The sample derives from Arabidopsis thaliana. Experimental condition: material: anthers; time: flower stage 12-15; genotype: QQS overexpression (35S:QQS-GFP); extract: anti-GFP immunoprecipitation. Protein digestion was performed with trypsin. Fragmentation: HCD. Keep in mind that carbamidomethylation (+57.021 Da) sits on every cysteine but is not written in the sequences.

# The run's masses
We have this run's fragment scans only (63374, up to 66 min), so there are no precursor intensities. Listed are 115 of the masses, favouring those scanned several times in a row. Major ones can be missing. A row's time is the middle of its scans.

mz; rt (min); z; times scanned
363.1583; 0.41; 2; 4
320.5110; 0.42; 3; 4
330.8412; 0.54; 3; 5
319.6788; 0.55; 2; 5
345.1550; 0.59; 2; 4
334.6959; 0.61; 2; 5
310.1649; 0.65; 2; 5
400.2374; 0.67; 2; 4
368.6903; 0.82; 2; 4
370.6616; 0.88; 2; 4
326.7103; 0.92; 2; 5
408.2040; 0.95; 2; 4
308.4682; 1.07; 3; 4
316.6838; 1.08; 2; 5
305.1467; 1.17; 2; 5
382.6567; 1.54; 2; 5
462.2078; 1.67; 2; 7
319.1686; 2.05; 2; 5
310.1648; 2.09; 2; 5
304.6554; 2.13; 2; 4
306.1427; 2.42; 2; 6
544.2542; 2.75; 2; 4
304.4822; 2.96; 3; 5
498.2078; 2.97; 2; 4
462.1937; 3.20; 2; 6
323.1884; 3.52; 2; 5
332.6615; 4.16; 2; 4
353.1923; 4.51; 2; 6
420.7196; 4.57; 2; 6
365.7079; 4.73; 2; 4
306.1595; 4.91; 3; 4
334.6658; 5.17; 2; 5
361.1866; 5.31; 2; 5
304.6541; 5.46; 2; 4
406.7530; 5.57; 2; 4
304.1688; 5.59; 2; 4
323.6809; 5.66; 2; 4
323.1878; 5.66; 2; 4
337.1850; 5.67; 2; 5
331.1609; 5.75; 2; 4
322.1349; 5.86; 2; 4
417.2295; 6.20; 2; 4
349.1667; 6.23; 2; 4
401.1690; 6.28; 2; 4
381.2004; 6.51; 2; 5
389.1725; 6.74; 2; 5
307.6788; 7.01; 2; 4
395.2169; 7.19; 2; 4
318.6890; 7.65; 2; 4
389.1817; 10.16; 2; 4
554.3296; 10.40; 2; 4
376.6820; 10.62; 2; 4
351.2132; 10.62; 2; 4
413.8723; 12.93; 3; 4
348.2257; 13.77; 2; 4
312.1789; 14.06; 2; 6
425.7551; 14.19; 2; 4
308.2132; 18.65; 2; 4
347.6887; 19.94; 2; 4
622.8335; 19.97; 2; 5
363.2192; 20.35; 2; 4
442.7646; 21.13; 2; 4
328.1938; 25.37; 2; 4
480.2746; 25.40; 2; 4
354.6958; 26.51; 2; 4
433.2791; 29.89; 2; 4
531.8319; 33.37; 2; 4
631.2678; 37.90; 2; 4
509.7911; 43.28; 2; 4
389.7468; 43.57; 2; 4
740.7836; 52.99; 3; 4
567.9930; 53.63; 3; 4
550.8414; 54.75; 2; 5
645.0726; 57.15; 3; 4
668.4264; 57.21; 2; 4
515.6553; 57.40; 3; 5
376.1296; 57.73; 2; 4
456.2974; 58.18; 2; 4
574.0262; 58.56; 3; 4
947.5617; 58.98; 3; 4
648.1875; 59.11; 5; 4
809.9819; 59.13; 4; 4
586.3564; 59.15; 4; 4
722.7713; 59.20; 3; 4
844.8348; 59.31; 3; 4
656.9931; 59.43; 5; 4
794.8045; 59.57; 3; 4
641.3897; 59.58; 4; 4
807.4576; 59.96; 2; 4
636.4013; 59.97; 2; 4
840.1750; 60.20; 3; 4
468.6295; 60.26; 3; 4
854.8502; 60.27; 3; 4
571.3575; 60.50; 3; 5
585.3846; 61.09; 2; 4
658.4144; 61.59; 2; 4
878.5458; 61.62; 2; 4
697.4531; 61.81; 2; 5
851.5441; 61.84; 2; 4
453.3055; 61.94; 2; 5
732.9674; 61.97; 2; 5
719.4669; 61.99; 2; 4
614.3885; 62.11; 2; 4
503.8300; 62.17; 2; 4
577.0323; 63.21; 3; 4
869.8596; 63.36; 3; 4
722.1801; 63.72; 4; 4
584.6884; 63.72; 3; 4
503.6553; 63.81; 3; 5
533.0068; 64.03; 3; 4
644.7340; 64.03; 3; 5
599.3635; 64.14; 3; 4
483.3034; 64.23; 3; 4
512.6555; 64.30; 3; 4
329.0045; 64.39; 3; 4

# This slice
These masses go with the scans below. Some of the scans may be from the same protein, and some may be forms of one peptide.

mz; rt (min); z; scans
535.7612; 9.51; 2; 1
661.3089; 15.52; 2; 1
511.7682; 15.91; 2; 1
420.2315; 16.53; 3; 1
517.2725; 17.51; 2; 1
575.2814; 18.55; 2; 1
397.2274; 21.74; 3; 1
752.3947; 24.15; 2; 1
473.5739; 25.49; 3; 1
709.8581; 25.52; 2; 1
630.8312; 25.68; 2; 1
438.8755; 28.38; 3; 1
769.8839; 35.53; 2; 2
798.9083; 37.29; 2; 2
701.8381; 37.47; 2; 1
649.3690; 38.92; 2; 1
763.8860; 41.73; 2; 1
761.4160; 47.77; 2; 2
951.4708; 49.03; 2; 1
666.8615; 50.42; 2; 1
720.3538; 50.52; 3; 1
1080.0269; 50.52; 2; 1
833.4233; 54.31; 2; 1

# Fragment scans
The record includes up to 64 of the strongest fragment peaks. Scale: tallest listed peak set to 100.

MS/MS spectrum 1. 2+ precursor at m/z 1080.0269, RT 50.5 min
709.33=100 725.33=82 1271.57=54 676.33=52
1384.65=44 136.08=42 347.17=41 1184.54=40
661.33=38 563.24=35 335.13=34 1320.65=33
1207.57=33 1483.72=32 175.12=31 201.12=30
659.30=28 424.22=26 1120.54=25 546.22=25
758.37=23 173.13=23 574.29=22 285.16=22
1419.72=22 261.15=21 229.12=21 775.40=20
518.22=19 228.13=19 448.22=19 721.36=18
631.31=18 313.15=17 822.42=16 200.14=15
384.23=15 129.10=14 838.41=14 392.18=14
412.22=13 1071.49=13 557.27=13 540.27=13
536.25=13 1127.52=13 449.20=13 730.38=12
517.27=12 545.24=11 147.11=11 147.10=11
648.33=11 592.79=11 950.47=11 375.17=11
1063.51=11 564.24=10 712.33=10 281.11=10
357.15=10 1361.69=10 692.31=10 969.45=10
Ion assignments: 1271.57: y13 | 676.33: b6 | 1384.65: y14 | 136.08: Y immonium | 347.17: y3 | 1184.54: y12 | 563.24: b5 | 335.13: int YGN | 1320.65: y14-CH4SO | 1207.57: y13-CH4SO | 1483.72: y15 | 175.12: y1 | 201.12: a2 | 659.30: b6-NH3 | 1120.54: y12-CH4SO | 546.22: b5-NH3 | 758.37: b7-NH3 | 574.29: y6 | 285.16: int GNI | 1419.72: y15-CH4SO | 229.12: b2 | 775.40: b7 | 228.13: int NI | 448.22: int LYGN | 721.36: y7 | 200.14: int NI-CO | 384.23: int GNIV | 392.18: b3 | 557.27: y6-NH3 | 1127.52: y11 | 449.20: b4 | 517.27: y5 | 545.24: b5-H2O | 648.33: a6 | 1063.51: y11-CH4SO | 969.45: y9
First choice: DLYGNIVLSGGTTM[Oxidation]FGGIGDR (0.99)
From: Actin-12 (ACT12, P53497) (or a close relative)

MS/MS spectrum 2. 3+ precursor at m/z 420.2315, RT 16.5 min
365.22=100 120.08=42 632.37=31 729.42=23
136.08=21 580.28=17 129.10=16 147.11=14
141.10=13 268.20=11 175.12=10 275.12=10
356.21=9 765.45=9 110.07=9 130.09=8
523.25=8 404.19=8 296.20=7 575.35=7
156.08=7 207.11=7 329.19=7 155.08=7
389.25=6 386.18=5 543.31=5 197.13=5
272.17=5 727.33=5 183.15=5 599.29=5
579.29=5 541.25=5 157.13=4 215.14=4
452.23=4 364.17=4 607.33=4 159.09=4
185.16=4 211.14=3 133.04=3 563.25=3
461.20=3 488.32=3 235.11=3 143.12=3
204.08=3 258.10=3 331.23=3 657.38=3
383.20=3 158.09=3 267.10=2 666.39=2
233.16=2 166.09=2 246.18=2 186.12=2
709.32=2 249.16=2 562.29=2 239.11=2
Ion assignments: 129.10: b2++ | 175.12: y1 | 329.19: y6++ | 389.25: y3 | 158.09: y1-NH3 | 186.12: y3-H2O++
First choice: KKEESPNGLTR (0.90)
From: Serine/threonine-protein kinase ATM (ATM, Q9M3G7)

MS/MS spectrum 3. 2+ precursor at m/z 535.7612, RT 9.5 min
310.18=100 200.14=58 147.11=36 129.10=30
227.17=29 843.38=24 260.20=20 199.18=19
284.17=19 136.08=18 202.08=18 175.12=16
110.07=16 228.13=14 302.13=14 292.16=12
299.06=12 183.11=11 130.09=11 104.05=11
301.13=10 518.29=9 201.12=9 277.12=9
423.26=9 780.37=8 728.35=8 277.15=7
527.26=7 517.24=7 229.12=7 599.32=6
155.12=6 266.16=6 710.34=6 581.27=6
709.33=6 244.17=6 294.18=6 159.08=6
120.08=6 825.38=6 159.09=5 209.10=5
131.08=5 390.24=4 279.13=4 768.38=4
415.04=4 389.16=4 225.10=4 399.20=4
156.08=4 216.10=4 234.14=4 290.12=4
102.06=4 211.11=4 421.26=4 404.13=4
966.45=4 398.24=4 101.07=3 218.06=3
Ion assignments: 200.14: a2 | 147.11: y1 | 129.10: y1-H2O | 843.38: y7 | 284.17: y2 | 110.07: H immonium | 228.13: b2 | 130.09: y1-NH3 | 728.35: y6 | 599.32: y5 | 266.16: y2-H2O | 710.34: y6-H2O | 825.38: y7-H2O | 399.20: y3 | 102.06: E immonium | 211.11: b2-NH3
First choice: NLDESIDHK (0.99)
From: Polyadenylate-binding protein 2 (PAB2, P42731)

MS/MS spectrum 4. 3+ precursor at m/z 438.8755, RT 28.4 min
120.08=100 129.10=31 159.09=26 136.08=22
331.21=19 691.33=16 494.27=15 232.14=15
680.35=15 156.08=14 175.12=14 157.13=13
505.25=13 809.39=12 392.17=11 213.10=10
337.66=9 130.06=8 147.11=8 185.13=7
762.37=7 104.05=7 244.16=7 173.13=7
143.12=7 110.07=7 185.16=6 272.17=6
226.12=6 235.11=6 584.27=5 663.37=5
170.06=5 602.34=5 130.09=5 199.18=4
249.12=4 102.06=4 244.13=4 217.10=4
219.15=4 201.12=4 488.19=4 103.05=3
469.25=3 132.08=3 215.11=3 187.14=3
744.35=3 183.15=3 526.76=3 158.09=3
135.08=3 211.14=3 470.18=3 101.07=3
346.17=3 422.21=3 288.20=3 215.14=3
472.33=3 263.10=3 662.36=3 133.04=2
Ion assignments: 120.08: F immonium | 159.09: W immonium | 136.08: Y immonium | 331.21: y3 | 494.27: y4 | 232.14: y2 | 680.35: y5 | 175.12: y1 | 809.39: y6 | 235.11: a2 | 584.27: y9++ | 102.06: E immonium | 244.13: int DK | 469.25: y7++ | 215.11: y2-NH3 | 526.76: y8++ | 158.09: y1-NH3 | 263.10: b2
First choice: FDDKEWYVGR (0.99)
From: Polyadenylate-binding protein 2 (PAB2, P42731)

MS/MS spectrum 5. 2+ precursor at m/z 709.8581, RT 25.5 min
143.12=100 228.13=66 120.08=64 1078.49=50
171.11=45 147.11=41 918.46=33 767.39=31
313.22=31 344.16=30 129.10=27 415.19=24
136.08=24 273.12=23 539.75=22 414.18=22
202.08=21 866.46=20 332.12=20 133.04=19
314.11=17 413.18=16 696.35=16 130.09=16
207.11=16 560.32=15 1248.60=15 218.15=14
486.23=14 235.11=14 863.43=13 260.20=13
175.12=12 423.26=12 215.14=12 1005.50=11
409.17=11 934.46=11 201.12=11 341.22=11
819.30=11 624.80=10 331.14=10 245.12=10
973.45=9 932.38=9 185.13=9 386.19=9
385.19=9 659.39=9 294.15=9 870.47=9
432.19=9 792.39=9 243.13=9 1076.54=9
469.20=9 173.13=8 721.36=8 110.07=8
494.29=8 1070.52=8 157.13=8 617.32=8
Ion assignments: 143.12: a2 | 228.13: b3 | 1078.49: y9 | 171.11: b2 | 147.11: y1 | 918.46: y8 | 313.22: a4 | 129.10: y1-H2O | 136.08: Y immonium | 539.75: y9++ | 133.04: C(cam) immonium | 130.09: y1-NH3 | 560.32: y4 | 1248.60: y11 | 260.20: y2 | 423.26: y3 | 341.22: b4 | 624.80: y11++ | 331.14: int GIC | 659.39: y5 | 110.07: H immonium
First choice: AVGICGSDVHYLK (0.99)
From: Sorbitol dehydrogenase (SDH, Q9FJ95)
Likely co-fragmented peptide: FSNGM[Oxidation]VASDYLAK/2 at m/z 709.84, with 218.15: y2 | 235.11: b2 | 494.29: y4 | 696.35: y6 | 767.39: y7 | 866.46: y8 | 1070.52: y10

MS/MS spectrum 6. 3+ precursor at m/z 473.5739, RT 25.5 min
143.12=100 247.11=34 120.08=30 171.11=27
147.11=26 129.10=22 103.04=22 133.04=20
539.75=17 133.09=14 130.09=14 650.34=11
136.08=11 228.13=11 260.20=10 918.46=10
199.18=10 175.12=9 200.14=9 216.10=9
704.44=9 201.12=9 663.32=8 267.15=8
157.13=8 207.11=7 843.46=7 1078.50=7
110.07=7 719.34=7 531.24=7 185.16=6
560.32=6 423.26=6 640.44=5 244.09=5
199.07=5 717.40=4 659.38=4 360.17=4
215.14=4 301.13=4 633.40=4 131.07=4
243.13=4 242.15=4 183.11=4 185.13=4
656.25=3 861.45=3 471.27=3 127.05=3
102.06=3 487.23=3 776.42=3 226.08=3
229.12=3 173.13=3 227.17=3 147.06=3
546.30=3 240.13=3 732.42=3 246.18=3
Same neutral mass as scan 5, in a different charge state and at about the same time. The peaks in common include that scan's y1, y2, y3, y4, y5, y8, y9 and y9++.
Ion assignments: 143.12: a2 | 171.11: b2 | 147.11: y1 | 129.10: y1-H2O | 133.04: C(cam) immonium | 539.75: y9++ | 130.09: y1-NH3 | 136.08: Y immonium | 228.13: b3 | 260.20: y2 | 918.46: y8 | 200.14: a3 | 1078.50: y9 | 110.07: H immonium | 531.24: y9-NH3++ | 560.32: y4 | 423.26: y3 | 659.38: y5 | 301.13: int HY | 861.45: y7
First choice: AVGICGSDVHYLK (0.99)
From: Sorbitol dehydrogenase (SDH, Q9FJ95)

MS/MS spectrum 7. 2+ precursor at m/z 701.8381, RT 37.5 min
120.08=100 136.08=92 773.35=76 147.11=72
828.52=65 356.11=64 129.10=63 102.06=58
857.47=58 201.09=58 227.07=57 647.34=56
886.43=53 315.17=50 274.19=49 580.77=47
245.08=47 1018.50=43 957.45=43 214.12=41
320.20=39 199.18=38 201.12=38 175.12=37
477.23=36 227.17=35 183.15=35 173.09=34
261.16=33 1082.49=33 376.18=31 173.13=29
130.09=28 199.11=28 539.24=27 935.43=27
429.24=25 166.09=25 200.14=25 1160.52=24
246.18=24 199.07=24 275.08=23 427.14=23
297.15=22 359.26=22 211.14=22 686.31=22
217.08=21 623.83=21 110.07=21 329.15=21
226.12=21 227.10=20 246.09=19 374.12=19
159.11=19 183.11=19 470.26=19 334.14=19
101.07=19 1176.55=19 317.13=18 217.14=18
Ion assignments: 120.08: F immonium | 136.08: Y immonium | 773.35: y6 | 147.11: y1 | 129.10: y1-H2O | 886.43: y7 | 315.17: b3 | 201.12: b2 | 376.18: y3 | 173.13: a2 | 130.09: y1-NH3 | 539.24: y4 | 297.15: b3-H2O | 686.31: y5 | 183.11: b2-H2O | 317.13: int NMA
First choice: LSNMAISFYNDK (0.99)
From: Cystatin/monellin superfamily protein (MUG13.8, Q9FF68)

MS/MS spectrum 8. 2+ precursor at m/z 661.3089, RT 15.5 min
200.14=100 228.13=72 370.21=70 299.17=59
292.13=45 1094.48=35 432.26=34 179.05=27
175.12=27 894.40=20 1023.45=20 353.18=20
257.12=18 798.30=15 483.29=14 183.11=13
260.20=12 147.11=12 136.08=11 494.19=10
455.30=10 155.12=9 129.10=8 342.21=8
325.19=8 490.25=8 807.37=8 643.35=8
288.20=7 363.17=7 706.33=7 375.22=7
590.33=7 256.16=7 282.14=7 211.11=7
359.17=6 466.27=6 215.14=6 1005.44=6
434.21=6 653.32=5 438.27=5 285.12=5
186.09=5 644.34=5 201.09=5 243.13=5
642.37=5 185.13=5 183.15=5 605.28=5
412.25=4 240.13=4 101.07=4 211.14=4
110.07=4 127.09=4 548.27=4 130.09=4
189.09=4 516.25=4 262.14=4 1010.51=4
Ion assignments: 200.14: a2 | 228.13: b2 | 299.17: b3 | 1094.48: y10 | 894.40: y8 | 1023.45: y9 | 260.20: y2 | 147.11: y1 | 129.10: y1-H2O | 490.25: y4 | 807.37: y7 | 706.33: y6 | 375.22: y3 | 282.14: b3-NH3 | 211.11: b2-NH3 | 1005.44: y9-H2O | 201.09: int AE | 185.13: int LA | 605.28: y5 | 130.09: y1-NH3 | 189.09: int ST
First choice: NLAESTTDDDLK (0.99)
From: Polyadenylate-binding protein 2 (PAB2, P42731)

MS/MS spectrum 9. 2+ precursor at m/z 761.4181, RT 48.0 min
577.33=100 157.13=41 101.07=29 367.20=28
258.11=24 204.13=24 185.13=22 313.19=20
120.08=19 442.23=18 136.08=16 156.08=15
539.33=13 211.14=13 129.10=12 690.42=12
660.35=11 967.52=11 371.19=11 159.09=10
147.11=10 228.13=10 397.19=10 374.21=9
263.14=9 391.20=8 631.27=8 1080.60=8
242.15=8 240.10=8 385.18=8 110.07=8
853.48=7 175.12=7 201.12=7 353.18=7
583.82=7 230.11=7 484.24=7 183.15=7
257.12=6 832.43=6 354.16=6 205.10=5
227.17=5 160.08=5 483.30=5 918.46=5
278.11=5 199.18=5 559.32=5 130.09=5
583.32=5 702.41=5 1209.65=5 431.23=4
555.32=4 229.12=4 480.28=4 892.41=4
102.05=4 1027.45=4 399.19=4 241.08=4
Ion assignments: 577.33: y5 | 157.13: a2 | 101.07: Q immonium | 367.20: y3 | 258.11: int QE | 204.13: y2 | 185.13: b2 | 313.19: b3 | 442.23: b4 | 136.08: Y immonium | 211.14: int IP | 129.10: y1-H2O | 690.42: y6 | 660.35: y11-H2O++ | 967.52: y8 | 371.19: int IQE | 147.11: y1 | 228.13: int LN | 374.21: int YIP | 391.20: int LNY | 1080.60: y9 | 242.15: int IQ | 240.10: int QE-H2O | 853.48: y7 | 353.18: int IQE-H2O | 230.11: int QE-CO | 183.15: int IP-CO | 832.43: b7 | 278.11: int NY | 130.09: y1-NH3 | 1209.65: y10 | 431.23: int PLYG | 555.32: b5 | 480.28: y4 | 102.05: E immonium
First choice: AIQELNYIPLYGK (0.99)
From: Polyadenylate-binding protein 2 (PAB2, P42731)

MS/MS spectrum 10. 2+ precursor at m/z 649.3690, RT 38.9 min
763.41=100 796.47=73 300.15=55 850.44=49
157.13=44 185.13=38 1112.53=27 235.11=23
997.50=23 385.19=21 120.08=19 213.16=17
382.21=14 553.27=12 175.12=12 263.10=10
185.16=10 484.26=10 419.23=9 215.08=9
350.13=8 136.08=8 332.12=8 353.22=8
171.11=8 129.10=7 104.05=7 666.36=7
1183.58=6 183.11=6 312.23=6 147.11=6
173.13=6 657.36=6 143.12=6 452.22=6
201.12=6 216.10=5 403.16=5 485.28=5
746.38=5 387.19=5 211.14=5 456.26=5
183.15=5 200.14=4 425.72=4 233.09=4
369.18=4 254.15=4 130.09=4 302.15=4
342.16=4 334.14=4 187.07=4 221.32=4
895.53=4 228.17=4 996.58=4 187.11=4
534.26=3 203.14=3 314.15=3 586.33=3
Ion assignments: 796.47: y8 | 385.19: b4-H2O | 175.12: y1 | 484.26: b5-H2O | 171.11: b2 | 104.05: M immonium | 143.12: a2 | 485.28: y5 | 302.15: b3 | 895.53: y9 | 996.58: y10 | 586.33: y6
First choice: GIMTVPLTPAAAR (0.99)
From: Sorbitol dehydrogenase (SDH, Q9FJ95)

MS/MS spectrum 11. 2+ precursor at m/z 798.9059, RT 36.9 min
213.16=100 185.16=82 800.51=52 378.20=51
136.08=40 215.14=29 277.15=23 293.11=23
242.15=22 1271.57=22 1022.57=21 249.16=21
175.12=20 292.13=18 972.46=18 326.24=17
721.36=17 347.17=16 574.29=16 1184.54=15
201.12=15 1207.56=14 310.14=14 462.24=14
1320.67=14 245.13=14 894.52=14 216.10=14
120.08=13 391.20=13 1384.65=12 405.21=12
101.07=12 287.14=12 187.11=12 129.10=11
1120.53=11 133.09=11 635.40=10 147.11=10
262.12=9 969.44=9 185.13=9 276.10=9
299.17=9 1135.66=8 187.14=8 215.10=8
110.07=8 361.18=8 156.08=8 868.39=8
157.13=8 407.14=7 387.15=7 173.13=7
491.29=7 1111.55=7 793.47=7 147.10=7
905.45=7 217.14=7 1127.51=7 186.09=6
Compared with scan 1, the neutral mass is about 562.24 Da lighter. Shared peaks include that scan's y3, y6, y7, y9, y11, y12, y13 and y14. Shifted by that mass: scan 1's b7 to 213.16 (b2 here).
Ion assignments: 213.16: b2 | 185.16: a2 | 1271.57: y13 | 175.12: y1 | 326.24: b3 | 721.36: y7 | 347.17: y3 | 574.29: y6 | 1184.54: y12 | 1207.56: y13-CH4SO | 216.10: int GGT | 120.08: F immonium | 1384.65: y14 | 1120.53: y12-CH4SO | 262.12: int FGG | 969.44: y9 | 868.39: y8 | 905.45: y9-CH4SO | 1127.51: y11
First choice: IVLSGGTTM[Oxidation]FGGIGDR (0.99)
From: Actin-12 (ACT12, P53497) (or a close relative)

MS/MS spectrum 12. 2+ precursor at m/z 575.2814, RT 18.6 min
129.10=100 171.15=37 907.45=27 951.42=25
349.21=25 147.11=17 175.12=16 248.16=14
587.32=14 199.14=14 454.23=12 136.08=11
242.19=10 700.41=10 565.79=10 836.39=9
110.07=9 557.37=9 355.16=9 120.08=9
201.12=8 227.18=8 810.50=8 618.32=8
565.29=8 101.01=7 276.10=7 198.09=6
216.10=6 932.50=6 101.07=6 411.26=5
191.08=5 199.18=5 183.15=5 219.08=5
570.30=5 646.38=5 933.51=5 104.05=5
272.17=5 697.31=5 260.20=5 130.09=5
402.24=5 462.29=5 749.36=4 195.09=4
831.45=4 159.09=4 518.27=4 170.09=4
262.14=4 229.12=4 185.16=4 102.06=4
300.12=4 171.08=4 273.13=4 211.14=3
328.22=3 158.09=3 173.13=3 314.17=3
Ion assignments: 171.15: a2 | 951.42: y8 | 175.12: y1 | 199.14: b2 | 836.39: y7 | 618.32: y5 | 104.05: M immonium | 402.24: y3 | 749.36: y6 | 158.09: y1-NH3 | 314.17: b3
First choice: VVDSMTDNLR (0.99)
From: Pyruvate kinase (At3g52990, Q94KE3)

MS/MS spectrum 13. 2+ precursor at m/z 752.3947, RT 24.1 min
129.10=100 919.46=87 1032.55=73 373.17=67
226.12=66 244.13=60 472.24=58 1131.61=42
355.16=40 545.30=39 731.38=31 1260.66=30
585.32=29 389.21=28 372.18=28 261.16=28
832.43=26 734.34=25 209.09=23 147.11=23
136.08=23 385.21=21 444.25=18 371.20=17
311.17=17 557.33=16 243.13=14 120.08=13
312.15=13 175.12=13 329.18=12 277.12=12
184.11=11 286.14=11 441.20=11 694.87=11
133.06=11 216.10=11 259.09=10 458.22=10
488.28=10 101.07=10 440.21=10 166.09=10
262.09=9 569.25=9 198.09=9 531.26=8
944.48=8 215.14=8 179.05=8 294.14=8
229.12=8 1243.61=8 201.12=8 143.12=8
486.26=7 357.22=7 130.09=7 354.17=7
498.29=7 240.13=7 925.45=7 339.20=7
Ion assignments: 129.10: y1-H2O | 919.46: y8 | 1032.55: y9 | 373.17: b3 | 226.12: b2-H2O | 244.13: b2 | 472.24: b4 | 1131.61: y10 | 355.16: b3-H2O | 545.30: y5 | 731.38: y6 | 1260.66: y11 | 585.32: b5 | 389.21: y3 | 372.18: y3-NH3 | 261.16: y2 | 832.43: y7 | 147.11: y1 | 444.25: a4 | 371.20: y3-H2O | 557.33: a5 | 694.87: y12++ | 488.28: y4 | 101.07: Q immonium | 229.12: int EV | 201.12: int IS | 130.09: y1-NH3
First choice: DKEVISTWGVQNK (0.99)
From: Pyruvate kinase (At3g52990, Q94KE3)

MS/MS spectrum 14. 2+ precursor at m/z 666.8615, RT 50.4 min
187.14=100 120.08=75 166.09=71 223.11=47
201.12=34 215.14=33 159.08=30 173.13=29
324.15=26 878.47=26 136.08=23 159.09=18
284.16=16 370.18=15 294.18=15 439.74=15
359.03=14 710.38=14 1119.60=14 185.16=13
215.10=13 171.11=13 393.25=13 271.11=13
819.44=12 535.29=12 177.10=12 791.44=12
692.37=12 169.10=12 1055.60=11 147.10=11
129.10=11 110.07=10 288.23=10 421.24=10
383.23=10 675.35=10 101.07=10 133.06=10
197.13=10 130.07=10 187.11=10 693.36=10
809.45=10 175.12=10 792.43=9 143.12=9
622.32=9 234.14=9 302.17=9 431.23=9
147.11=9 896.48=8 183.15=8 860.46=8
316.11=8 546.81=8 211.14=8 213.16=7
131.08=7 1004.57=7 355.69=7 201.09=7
Ion assignments: 120.08: F immonium | 166.09: y1 | 223.11: y2 | 324.15: y3 | 878.47: b9-H2O | 284.16: int SLT-H2O | 710.38: b7 | 535.29: b5-NH3 | 791.44: b8-H2O | 692.37: b7-H2O | 421.24: b4-NH3 | 101.07: a1 | 693.36: b7-NH3 | 809.45: b8 | 622.32: b6-NH3 | 302.17: int SLT | 896.48: b9
First choice: QPIVNSAVSLTGF (0.99)
From: Magnesium-chelatase subunit ChlH, chloroplastic (CHLH, Q9FNB0)

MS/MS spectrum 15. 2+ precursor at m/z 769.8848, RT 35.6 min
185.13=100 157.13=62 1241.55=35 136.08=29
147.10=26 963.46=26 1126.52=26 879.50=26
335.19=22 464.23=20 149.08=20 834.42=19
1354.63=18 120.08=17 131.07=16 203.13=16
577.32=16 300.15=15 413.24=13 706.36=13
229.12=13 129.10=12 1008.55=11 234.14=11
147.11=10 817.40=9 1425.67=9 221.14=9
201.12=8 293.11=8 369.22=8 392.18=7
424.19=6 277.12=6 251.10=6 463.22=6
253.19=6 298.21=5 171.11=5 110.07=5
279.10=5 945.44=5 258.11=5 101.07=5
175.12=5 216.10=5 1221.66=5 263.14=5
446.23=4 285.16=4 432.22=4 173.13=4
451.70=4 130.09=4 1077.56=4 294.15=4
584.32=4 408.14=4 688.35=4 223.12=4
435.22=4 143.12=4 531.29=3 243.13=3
Ion assignments: 185.13: b2 | 157.13: a2 | 1241.55: y10 | 136.08: Y immonium | 963.46: y8 | 1126.52: y9 | 335.19: y3 | 464.23: y4 | 834.42: y7 | 1354.63: y11 | 577.32: y5 | 300.15: int ALD | 413.24: b4 | 706.36: y6 | 229.12: int LD | 129.10: y1-H2O | 234.14: y2 | 147.11: y1 | 817.40: y7-NH3 | 1425.67: y12 | 201.12: int LD-CO | 293.11: int YE | 392.18: int LDY | 251.10: int DY-CO | 463.22: int ALDY | 298.21: b3 | 279.10: int DY | 945.44: y8-H2O | 258.11: int EQ | 101.07: Q immonium | 446.23: y4-H2O | 130.09: y1-NH3 | 408.14: int DYE | 688.35: y6-H2O | 243.13: int EL
First choice: IALDYEQELETSK (0.99)
From: Actin-12 (ACT12, P53497)

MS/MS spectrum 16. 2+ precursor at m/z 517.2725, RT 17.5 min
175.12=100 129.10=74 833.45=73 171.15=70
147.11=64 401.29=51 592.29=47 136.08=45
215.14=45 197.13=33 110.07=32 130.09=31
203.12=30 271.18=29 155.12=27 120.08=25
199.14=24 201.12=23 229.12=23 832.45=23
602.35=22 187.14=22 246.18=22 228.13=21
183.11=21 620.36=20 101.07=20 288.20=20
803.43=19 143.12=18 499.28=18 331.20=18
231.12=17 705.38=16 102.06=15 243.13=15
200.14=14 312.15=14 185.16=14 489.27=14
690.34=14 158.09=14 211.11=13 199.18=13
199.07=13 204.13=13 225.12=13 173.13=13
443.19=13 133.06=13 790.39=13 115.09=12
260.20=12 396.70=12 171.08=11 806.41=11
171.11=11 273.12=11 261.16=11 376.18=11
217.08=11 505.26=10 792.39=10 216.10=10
Ion assignments: 129.10: y1-H2O | 147.11: y1 | 130.09: y1-NH3 | 602.35: y5 | 228.13: b2 | 200.14: a2 | 489.27: y4 | 211.11: b2-NH3 | 806.41: y7 | 376.18: y3
First choice: LNGM[Oxidation]LLNDK (0.90)
From: Polyadenylate-binding protein 2 (PAB2, P42731) (or a close relative)

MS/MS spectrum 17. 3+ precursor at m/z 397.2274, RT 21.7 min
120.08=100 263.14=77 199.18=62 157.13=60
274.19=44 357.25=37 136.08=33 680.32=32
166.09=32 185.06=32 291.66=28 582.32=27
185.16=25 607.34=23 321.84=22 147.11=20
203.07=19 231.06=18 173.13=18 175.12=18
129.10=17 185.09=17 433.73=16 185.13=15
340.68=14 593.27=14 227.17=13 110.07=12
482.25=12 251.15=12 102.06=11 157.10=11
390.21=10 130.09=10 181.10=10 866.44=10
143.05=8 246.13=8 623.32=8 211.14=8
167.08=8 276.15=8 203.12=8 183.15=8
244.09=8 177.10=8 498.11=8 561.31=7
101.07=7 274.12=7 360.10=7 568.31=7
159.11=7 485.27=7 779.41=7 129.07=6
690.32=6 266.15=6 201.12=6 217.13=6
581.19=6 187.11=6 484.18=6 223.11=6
Ion assignments: 199.18: a2 | 274.19: y2 | 321.84: y9+++ | 175.12: y1 | 433.73: y8++ | 340.68: y6++ | 227.17: b2 | 110.07: H immonium | 482.25: y9++ | 390.21: y7++ | 866.44: y8 | 623.32: y5 | 779.41: y7
First choice: LLPSVGPHDVR (0.99)
From: Sorbitol dehydrogenase (SDH, Q9FJ95)

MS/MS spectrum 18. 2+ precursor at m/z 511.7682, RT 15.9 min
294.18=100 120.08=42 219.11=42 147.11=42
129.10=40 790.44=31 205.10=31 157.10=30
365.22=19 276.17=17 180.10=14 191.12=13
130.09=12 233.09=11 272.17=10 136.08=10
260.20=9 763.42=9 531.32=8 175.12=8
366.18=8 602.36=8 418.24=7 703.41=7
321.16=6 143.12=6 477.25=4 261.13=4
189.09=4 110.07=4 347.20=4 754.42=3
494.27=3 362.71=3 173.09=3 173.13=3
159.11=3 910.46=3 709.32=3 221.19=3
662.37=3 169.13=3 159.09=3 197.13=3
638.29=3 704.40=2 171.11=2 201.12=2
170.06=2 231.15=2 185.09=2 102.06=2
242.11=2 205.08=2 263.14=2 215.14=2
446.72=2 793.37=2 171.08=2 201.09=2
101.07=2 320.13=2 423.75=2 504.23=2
Ion assignments: 790.44: y8 | 205.10: a2 | 233.09: b2 | 531.32: y5 | 175.12: y1 | 602.36: y6 | 418.24: y4 | 703.41: y7 | 347.20: y3 | 320.13: b3
First choice: TMSTALAATR (0.99)
From: Sorbitol dehydrogenase (SDH, Q9FJ95)

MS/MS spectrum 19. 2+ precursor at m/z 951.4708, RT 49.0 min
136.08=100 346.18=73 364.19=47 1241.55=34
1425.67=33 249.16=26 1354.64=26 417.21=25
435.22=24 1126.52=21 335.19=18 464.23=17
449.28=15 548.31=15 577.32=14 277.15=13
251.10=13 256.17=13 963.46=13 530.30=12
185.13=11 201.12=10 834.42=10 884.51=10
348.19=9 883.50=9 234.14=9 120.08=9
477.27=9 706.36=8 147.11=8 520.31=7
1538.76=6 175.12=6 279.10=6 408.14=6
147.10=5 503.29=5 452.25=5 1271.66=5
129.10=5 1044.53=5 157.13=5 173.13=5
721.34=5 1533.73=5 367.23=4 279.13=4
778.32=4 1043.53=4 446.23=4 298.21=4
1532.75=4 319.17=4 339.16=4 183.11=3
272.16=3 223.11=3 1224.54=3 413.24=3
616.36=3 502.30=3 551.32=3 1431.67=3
Compared with scan 15, this peptide measures about 363.17 Da heavier. The peaks in common include that scan's y5, y6, y7, y8, y9, y10, y11 and y12. Shifted by that mass: that scan's b2 to 548.31 (b5 here).
Ion assignments: 136.08: Y immonium | 346.18: b3-H2O | 364.19: b3 | 1241.55: y10 | 1425.67: y12 | 249.16: int YI-CO | 1354.64: y11 | 435.22: int SYIA | 1126.52: y9 | 335.19: y3 | 464.23: y4 | 449.28: a4 | 548.31: b5 | 577.32: y5 | 277.15: int YI | 251.10: int SY | 963.46: y8 | 530.30: b5-H2O | 185.13: int IA | 201.12: b2 | 834.42: y7 | 348.19: int YIA | 234.14: y2 | 477.27: b4 | 706.36: y6 | 147.11: y1 | 520.31: a5 | 1538.76: y13 | 279.10: int DY | 408.14: int DYE | 129.10: y1-H2O | 157.13: int IA-CO | 173.13: a2 | 446.23: y4-H2O | 298.21: int IAL | 183.11: b2-H2O | 223.11: int SY-CO | 413.24: int IALD
First choice: LSYIALDYEQELETSK (0.99)
From: Actin-12 (ACT12, P53497)

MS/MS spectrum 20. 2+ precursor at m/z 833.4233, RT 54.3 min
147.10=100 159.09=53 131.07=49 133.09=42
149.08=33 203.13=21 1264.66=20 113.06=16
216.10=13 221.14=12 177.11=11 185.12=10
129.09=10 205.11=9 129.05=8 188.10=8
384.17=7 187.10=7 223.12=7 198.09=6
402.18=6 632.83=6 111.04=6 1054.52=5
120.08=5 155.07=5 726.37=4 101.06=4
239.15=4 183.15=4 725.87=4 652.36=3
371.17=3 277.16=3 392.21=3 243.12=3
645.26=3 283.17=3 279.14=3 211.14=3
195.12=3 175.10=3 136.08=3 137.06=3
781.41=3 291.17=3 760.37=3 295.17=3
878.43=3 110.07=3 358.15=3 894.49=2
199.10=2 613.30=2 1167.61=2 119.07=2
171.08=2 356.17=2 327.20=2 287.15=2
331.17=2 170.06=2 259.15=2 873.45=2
Ion assignments: 159.09: W immonium | 1264.66: y11 | 216.10: b2 | 188.10: a2 | 384.17: b3-H2O | 198.09: b2-H2O | 402.18: b3 | 632.83: y11++ | 1054.52: y9 | 120.08: F immonium | 726.37: y12++ isotope | 725.87: y12++ | 652.36: y6 | 371.17: int PLC | 392.21: y4 | 781.41: y7 | 291.17: y3 | 760.37: int PLCLEF | 894.49: y8 | 613.30: int PLCLE | 1167.61: y10
First choice: NTWPLCLEFLTSGK (0.99)
From: Sorbitol dehydrogenase (SDH, Q9FJ95)

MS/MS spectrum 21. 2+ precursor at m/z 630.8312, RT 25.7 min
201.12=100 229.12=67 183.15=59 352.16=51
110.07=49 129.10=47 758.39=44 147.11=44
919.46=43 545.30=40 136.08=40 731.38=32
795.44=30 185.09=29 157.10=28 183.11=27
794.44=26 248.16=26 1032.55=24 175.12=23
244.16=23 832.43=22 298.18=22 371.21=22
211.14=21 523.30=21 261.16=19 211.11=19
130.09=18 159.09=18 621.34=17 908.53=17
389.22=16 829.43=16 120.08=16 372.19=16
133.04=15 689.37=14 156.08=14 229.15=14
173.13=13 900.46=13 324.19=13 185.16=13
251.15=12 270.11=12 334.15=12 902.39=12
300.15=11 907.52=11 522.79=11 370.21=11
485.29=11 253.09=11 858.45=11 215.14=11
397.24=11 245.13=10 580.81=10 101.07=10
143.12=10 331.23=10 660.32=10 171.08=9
Relative to scan 13, the neutral mass is about 243.13 Da lighter. Shared peaks include scan 13's y1, y2, y3, y5, y6, y7, y8 and y9. Shifted by that mass: that scan's b4 to 229.12 (b2 here).
Ion assignments: 201.12: a2 | 229.12: b2 | 129.10: y1-H2O | 147.11: y1 | 919.46: y8 | 545.30: y5 | 731.38: y6 | 1032.55: y9 | 832.43: y7 | 261.16: y2 | 211.11: b2-H2O | 130.09: y1-NH3 | 159.09: W immonium | 389.22: y3 | 372.19: y3-NH3 | 324.19: b3-H2O | 101.07: Q immonium
First choice: EVISTWGVQNK (0.99)
From: Pyruvate kinase (At3g52990, Q94KE3)
Likely co-fragmented peptide: VDHLGVYNLTK/2 at m/z 629.84, with 248.16: y2 | 352.16: b3 | 621.34: b6 | 794.44: y7 | 907.52: y8

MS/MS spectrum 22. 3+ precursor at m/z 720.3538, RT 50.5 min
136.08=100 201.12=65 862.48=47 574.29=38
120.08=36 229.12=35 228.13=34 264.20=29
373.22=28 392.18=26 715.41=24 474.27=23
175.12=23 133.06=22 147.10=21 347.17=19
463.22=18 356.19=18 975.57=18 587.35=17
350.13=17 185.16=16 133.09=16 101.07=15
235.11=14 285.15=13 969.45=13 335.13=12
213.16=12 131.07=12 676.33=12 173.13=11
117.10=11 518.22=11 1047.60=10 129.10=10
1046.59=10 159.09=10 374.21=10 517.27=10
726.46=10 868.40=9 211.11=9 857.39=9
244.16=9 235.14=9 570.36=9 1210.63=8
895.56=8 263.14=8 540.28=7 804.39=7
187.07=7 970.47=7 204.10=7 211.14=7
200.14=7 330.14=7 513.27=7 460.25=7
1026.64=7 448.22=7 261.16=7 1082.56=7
The same neutral mass as scan 1, in a different charge state and at about the same time. The peaks in common include scan 1's b2, b3, b6, y1, y3, y5, y6 and y9.
Ion assignments: 136.08: Y immonium | 201.12: a2 | 574.29: y6 | 120.08: F immonium | 229.12: b2 | 228.13: int GGI | 392.18: b3 | 175.12: y1 | 347.17: y3 | 285.15: int GNI | 969.45: y9 | 335.13: int YGN | 676.33: b6 | 517.27: y5 | 868.40: y8 | 211.11: b2-H2O | 804.39: y8-CH4SO | 330.14: y3-NH3 | 460.25: y4 | 448.22: int LYGN
First choice: DLYGNIVLSGGTTM[Oxidation]FGGIGDR (0.99)
From: Actin-12 (ACT12, P53497) (or a close relative)

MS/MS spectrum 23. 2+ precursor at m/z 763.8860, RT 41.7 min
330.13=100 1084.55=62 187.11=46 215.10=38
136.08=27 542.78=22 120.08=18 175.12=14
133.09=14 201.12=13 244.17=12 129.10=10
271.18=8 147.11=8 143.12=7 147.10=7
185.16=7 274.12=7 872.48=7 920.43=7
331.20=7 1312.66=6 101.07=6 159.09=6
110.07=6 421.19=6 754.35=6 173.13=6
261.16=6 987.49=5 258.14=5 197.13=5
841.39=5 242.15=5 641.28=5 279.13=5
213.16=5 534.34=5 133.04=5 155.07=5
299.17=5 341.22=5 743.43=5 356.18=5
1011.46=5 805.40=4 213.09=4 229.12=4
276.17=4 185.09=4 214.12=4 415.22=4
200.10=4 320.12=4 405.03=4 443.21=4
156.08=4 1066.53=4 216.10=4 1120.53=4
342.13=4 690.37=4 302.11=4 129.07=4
Ion assignments: 330.13: b3 | 1084.55: y10 | 187.11: a2 | 215.10: b2 | 542.78: y10++ | 201.12: int LS | 244.17: y2 | 129.10: y1-H2O | 147.11: y1 | 872.48: y8 | 331.20: y3 | 1312.66: y12 | 173.13: int LS-CO | 641.28: int PDEGLE | 743.43: y7 | 213.09: int PD | 229.12: int DL | 185.09: int SP | 415.22: a4 | 443.21: b4 | 1066.53: y10-H2O | 342.13: int PDE
First choice: DVDLPDEGLELSPK (0.99)
From: Magnesium-chelatase subunit ChlH, chloroplastic (CHLH, Q9FNB0)

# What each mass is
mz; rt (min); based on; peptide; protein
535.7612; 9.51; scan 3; NLDESIDHK; PAB2
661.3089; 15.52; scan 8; NLAESTTDDDLK; PAB2
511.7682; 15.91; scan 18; TMSTALAATR; SDH
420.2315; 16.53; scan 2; KKEESPNGLTR; ATM
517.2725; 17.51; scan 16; LNGM[Oxidation]LLNDK; PAB2 (or a close relative)
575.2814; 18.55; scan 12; VVDSMTDNLR; Pyruvate kinase (Q94KE3)
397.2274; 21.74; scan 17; LLPSVGPHDVR; SDH
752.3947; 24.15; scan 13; DKEVISTWGVQNK; Pyruvate kinase (Q94KE3)
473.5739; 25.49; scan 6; AVGICGSDVHYLK; SDH
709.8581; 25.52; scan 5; AVGICGSDVHYLK; SDH
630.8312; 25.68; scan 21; EVISTWGVQNK; Pyruvate kinase (Q94KE3)
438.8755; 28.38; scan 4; FDDKEWYVGR; PAB2
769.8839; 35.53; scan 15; IALDYEQELETSK; ACT12
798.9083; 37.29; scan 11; IVLSGGTTM[Oxidation]FGGIGDR; ACT12 (or a close relative)
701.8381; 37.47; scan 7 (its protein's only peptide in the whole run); LSNMAISFYNDK; MUG13.8 (rests on one peptide)
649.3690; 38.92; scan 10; GIMTVPLTPAAAR; SDH
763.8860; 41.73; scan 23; DVDLPDEGLELSPK; CHLH
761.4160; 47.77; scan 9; AIQELNYIPLYGK; PAB2
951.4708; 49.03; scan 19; LSYIALDYEQELETSK; ACT12
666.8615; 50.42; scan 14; QPIVNSAVSLTGF; CHLH
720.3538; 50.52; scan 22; DLYGNIVLSGGTTM[Oxidation]FGGIGDR; ACT12 (or a close relative)
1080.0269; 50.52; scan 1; DLYGNIVLSGGTTM[Oxidation]FGGIGDR; ACT12 (or a close relative)
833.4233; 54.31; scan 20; NTWPLCLEFLTSGK; SDH

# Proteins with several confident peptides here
- Scans 1, 11, 15, 19 and 22: 4 peptides of Actin-12 (ACT12, P53497). These scans cover residues 218-233 and 294-314 of its 377 residues. 2 of the peptides could also come from a close relative.
- Scans 3, 4, 8, 9 and 16: 5 peptides of Polyadenylate-binding protein 2 (PAB2, P42731). These scans cover residues 93-105, 130-138, 184-192, 221-232 and 280-289 of its 629 residues. 1 of the peptides could also come from a close relative.
- Scans 5, 6, 10, 17, 18 and 20: 5 peptides of Sorbitol dehydrogenase (SDH, Q9FJ95). These scans cover residues 35-45, 50-62, 267-276, 289-301 and 313-326 of its 364 residues.
- Scans 12, 13 and 21: 3 peptides of Pyruvate kinase (At3g52990, Q94KE3). These scans cover residues 208-220 and 315-324 of its 527 residues.
- Scans 14 and 23: 2 peptides of Magnesium-chelatase subunit ChlH, chloroplastic (CHLH, Q9FNB0). These scans cover residues 380-392 and 774-787 of its 1381 residues.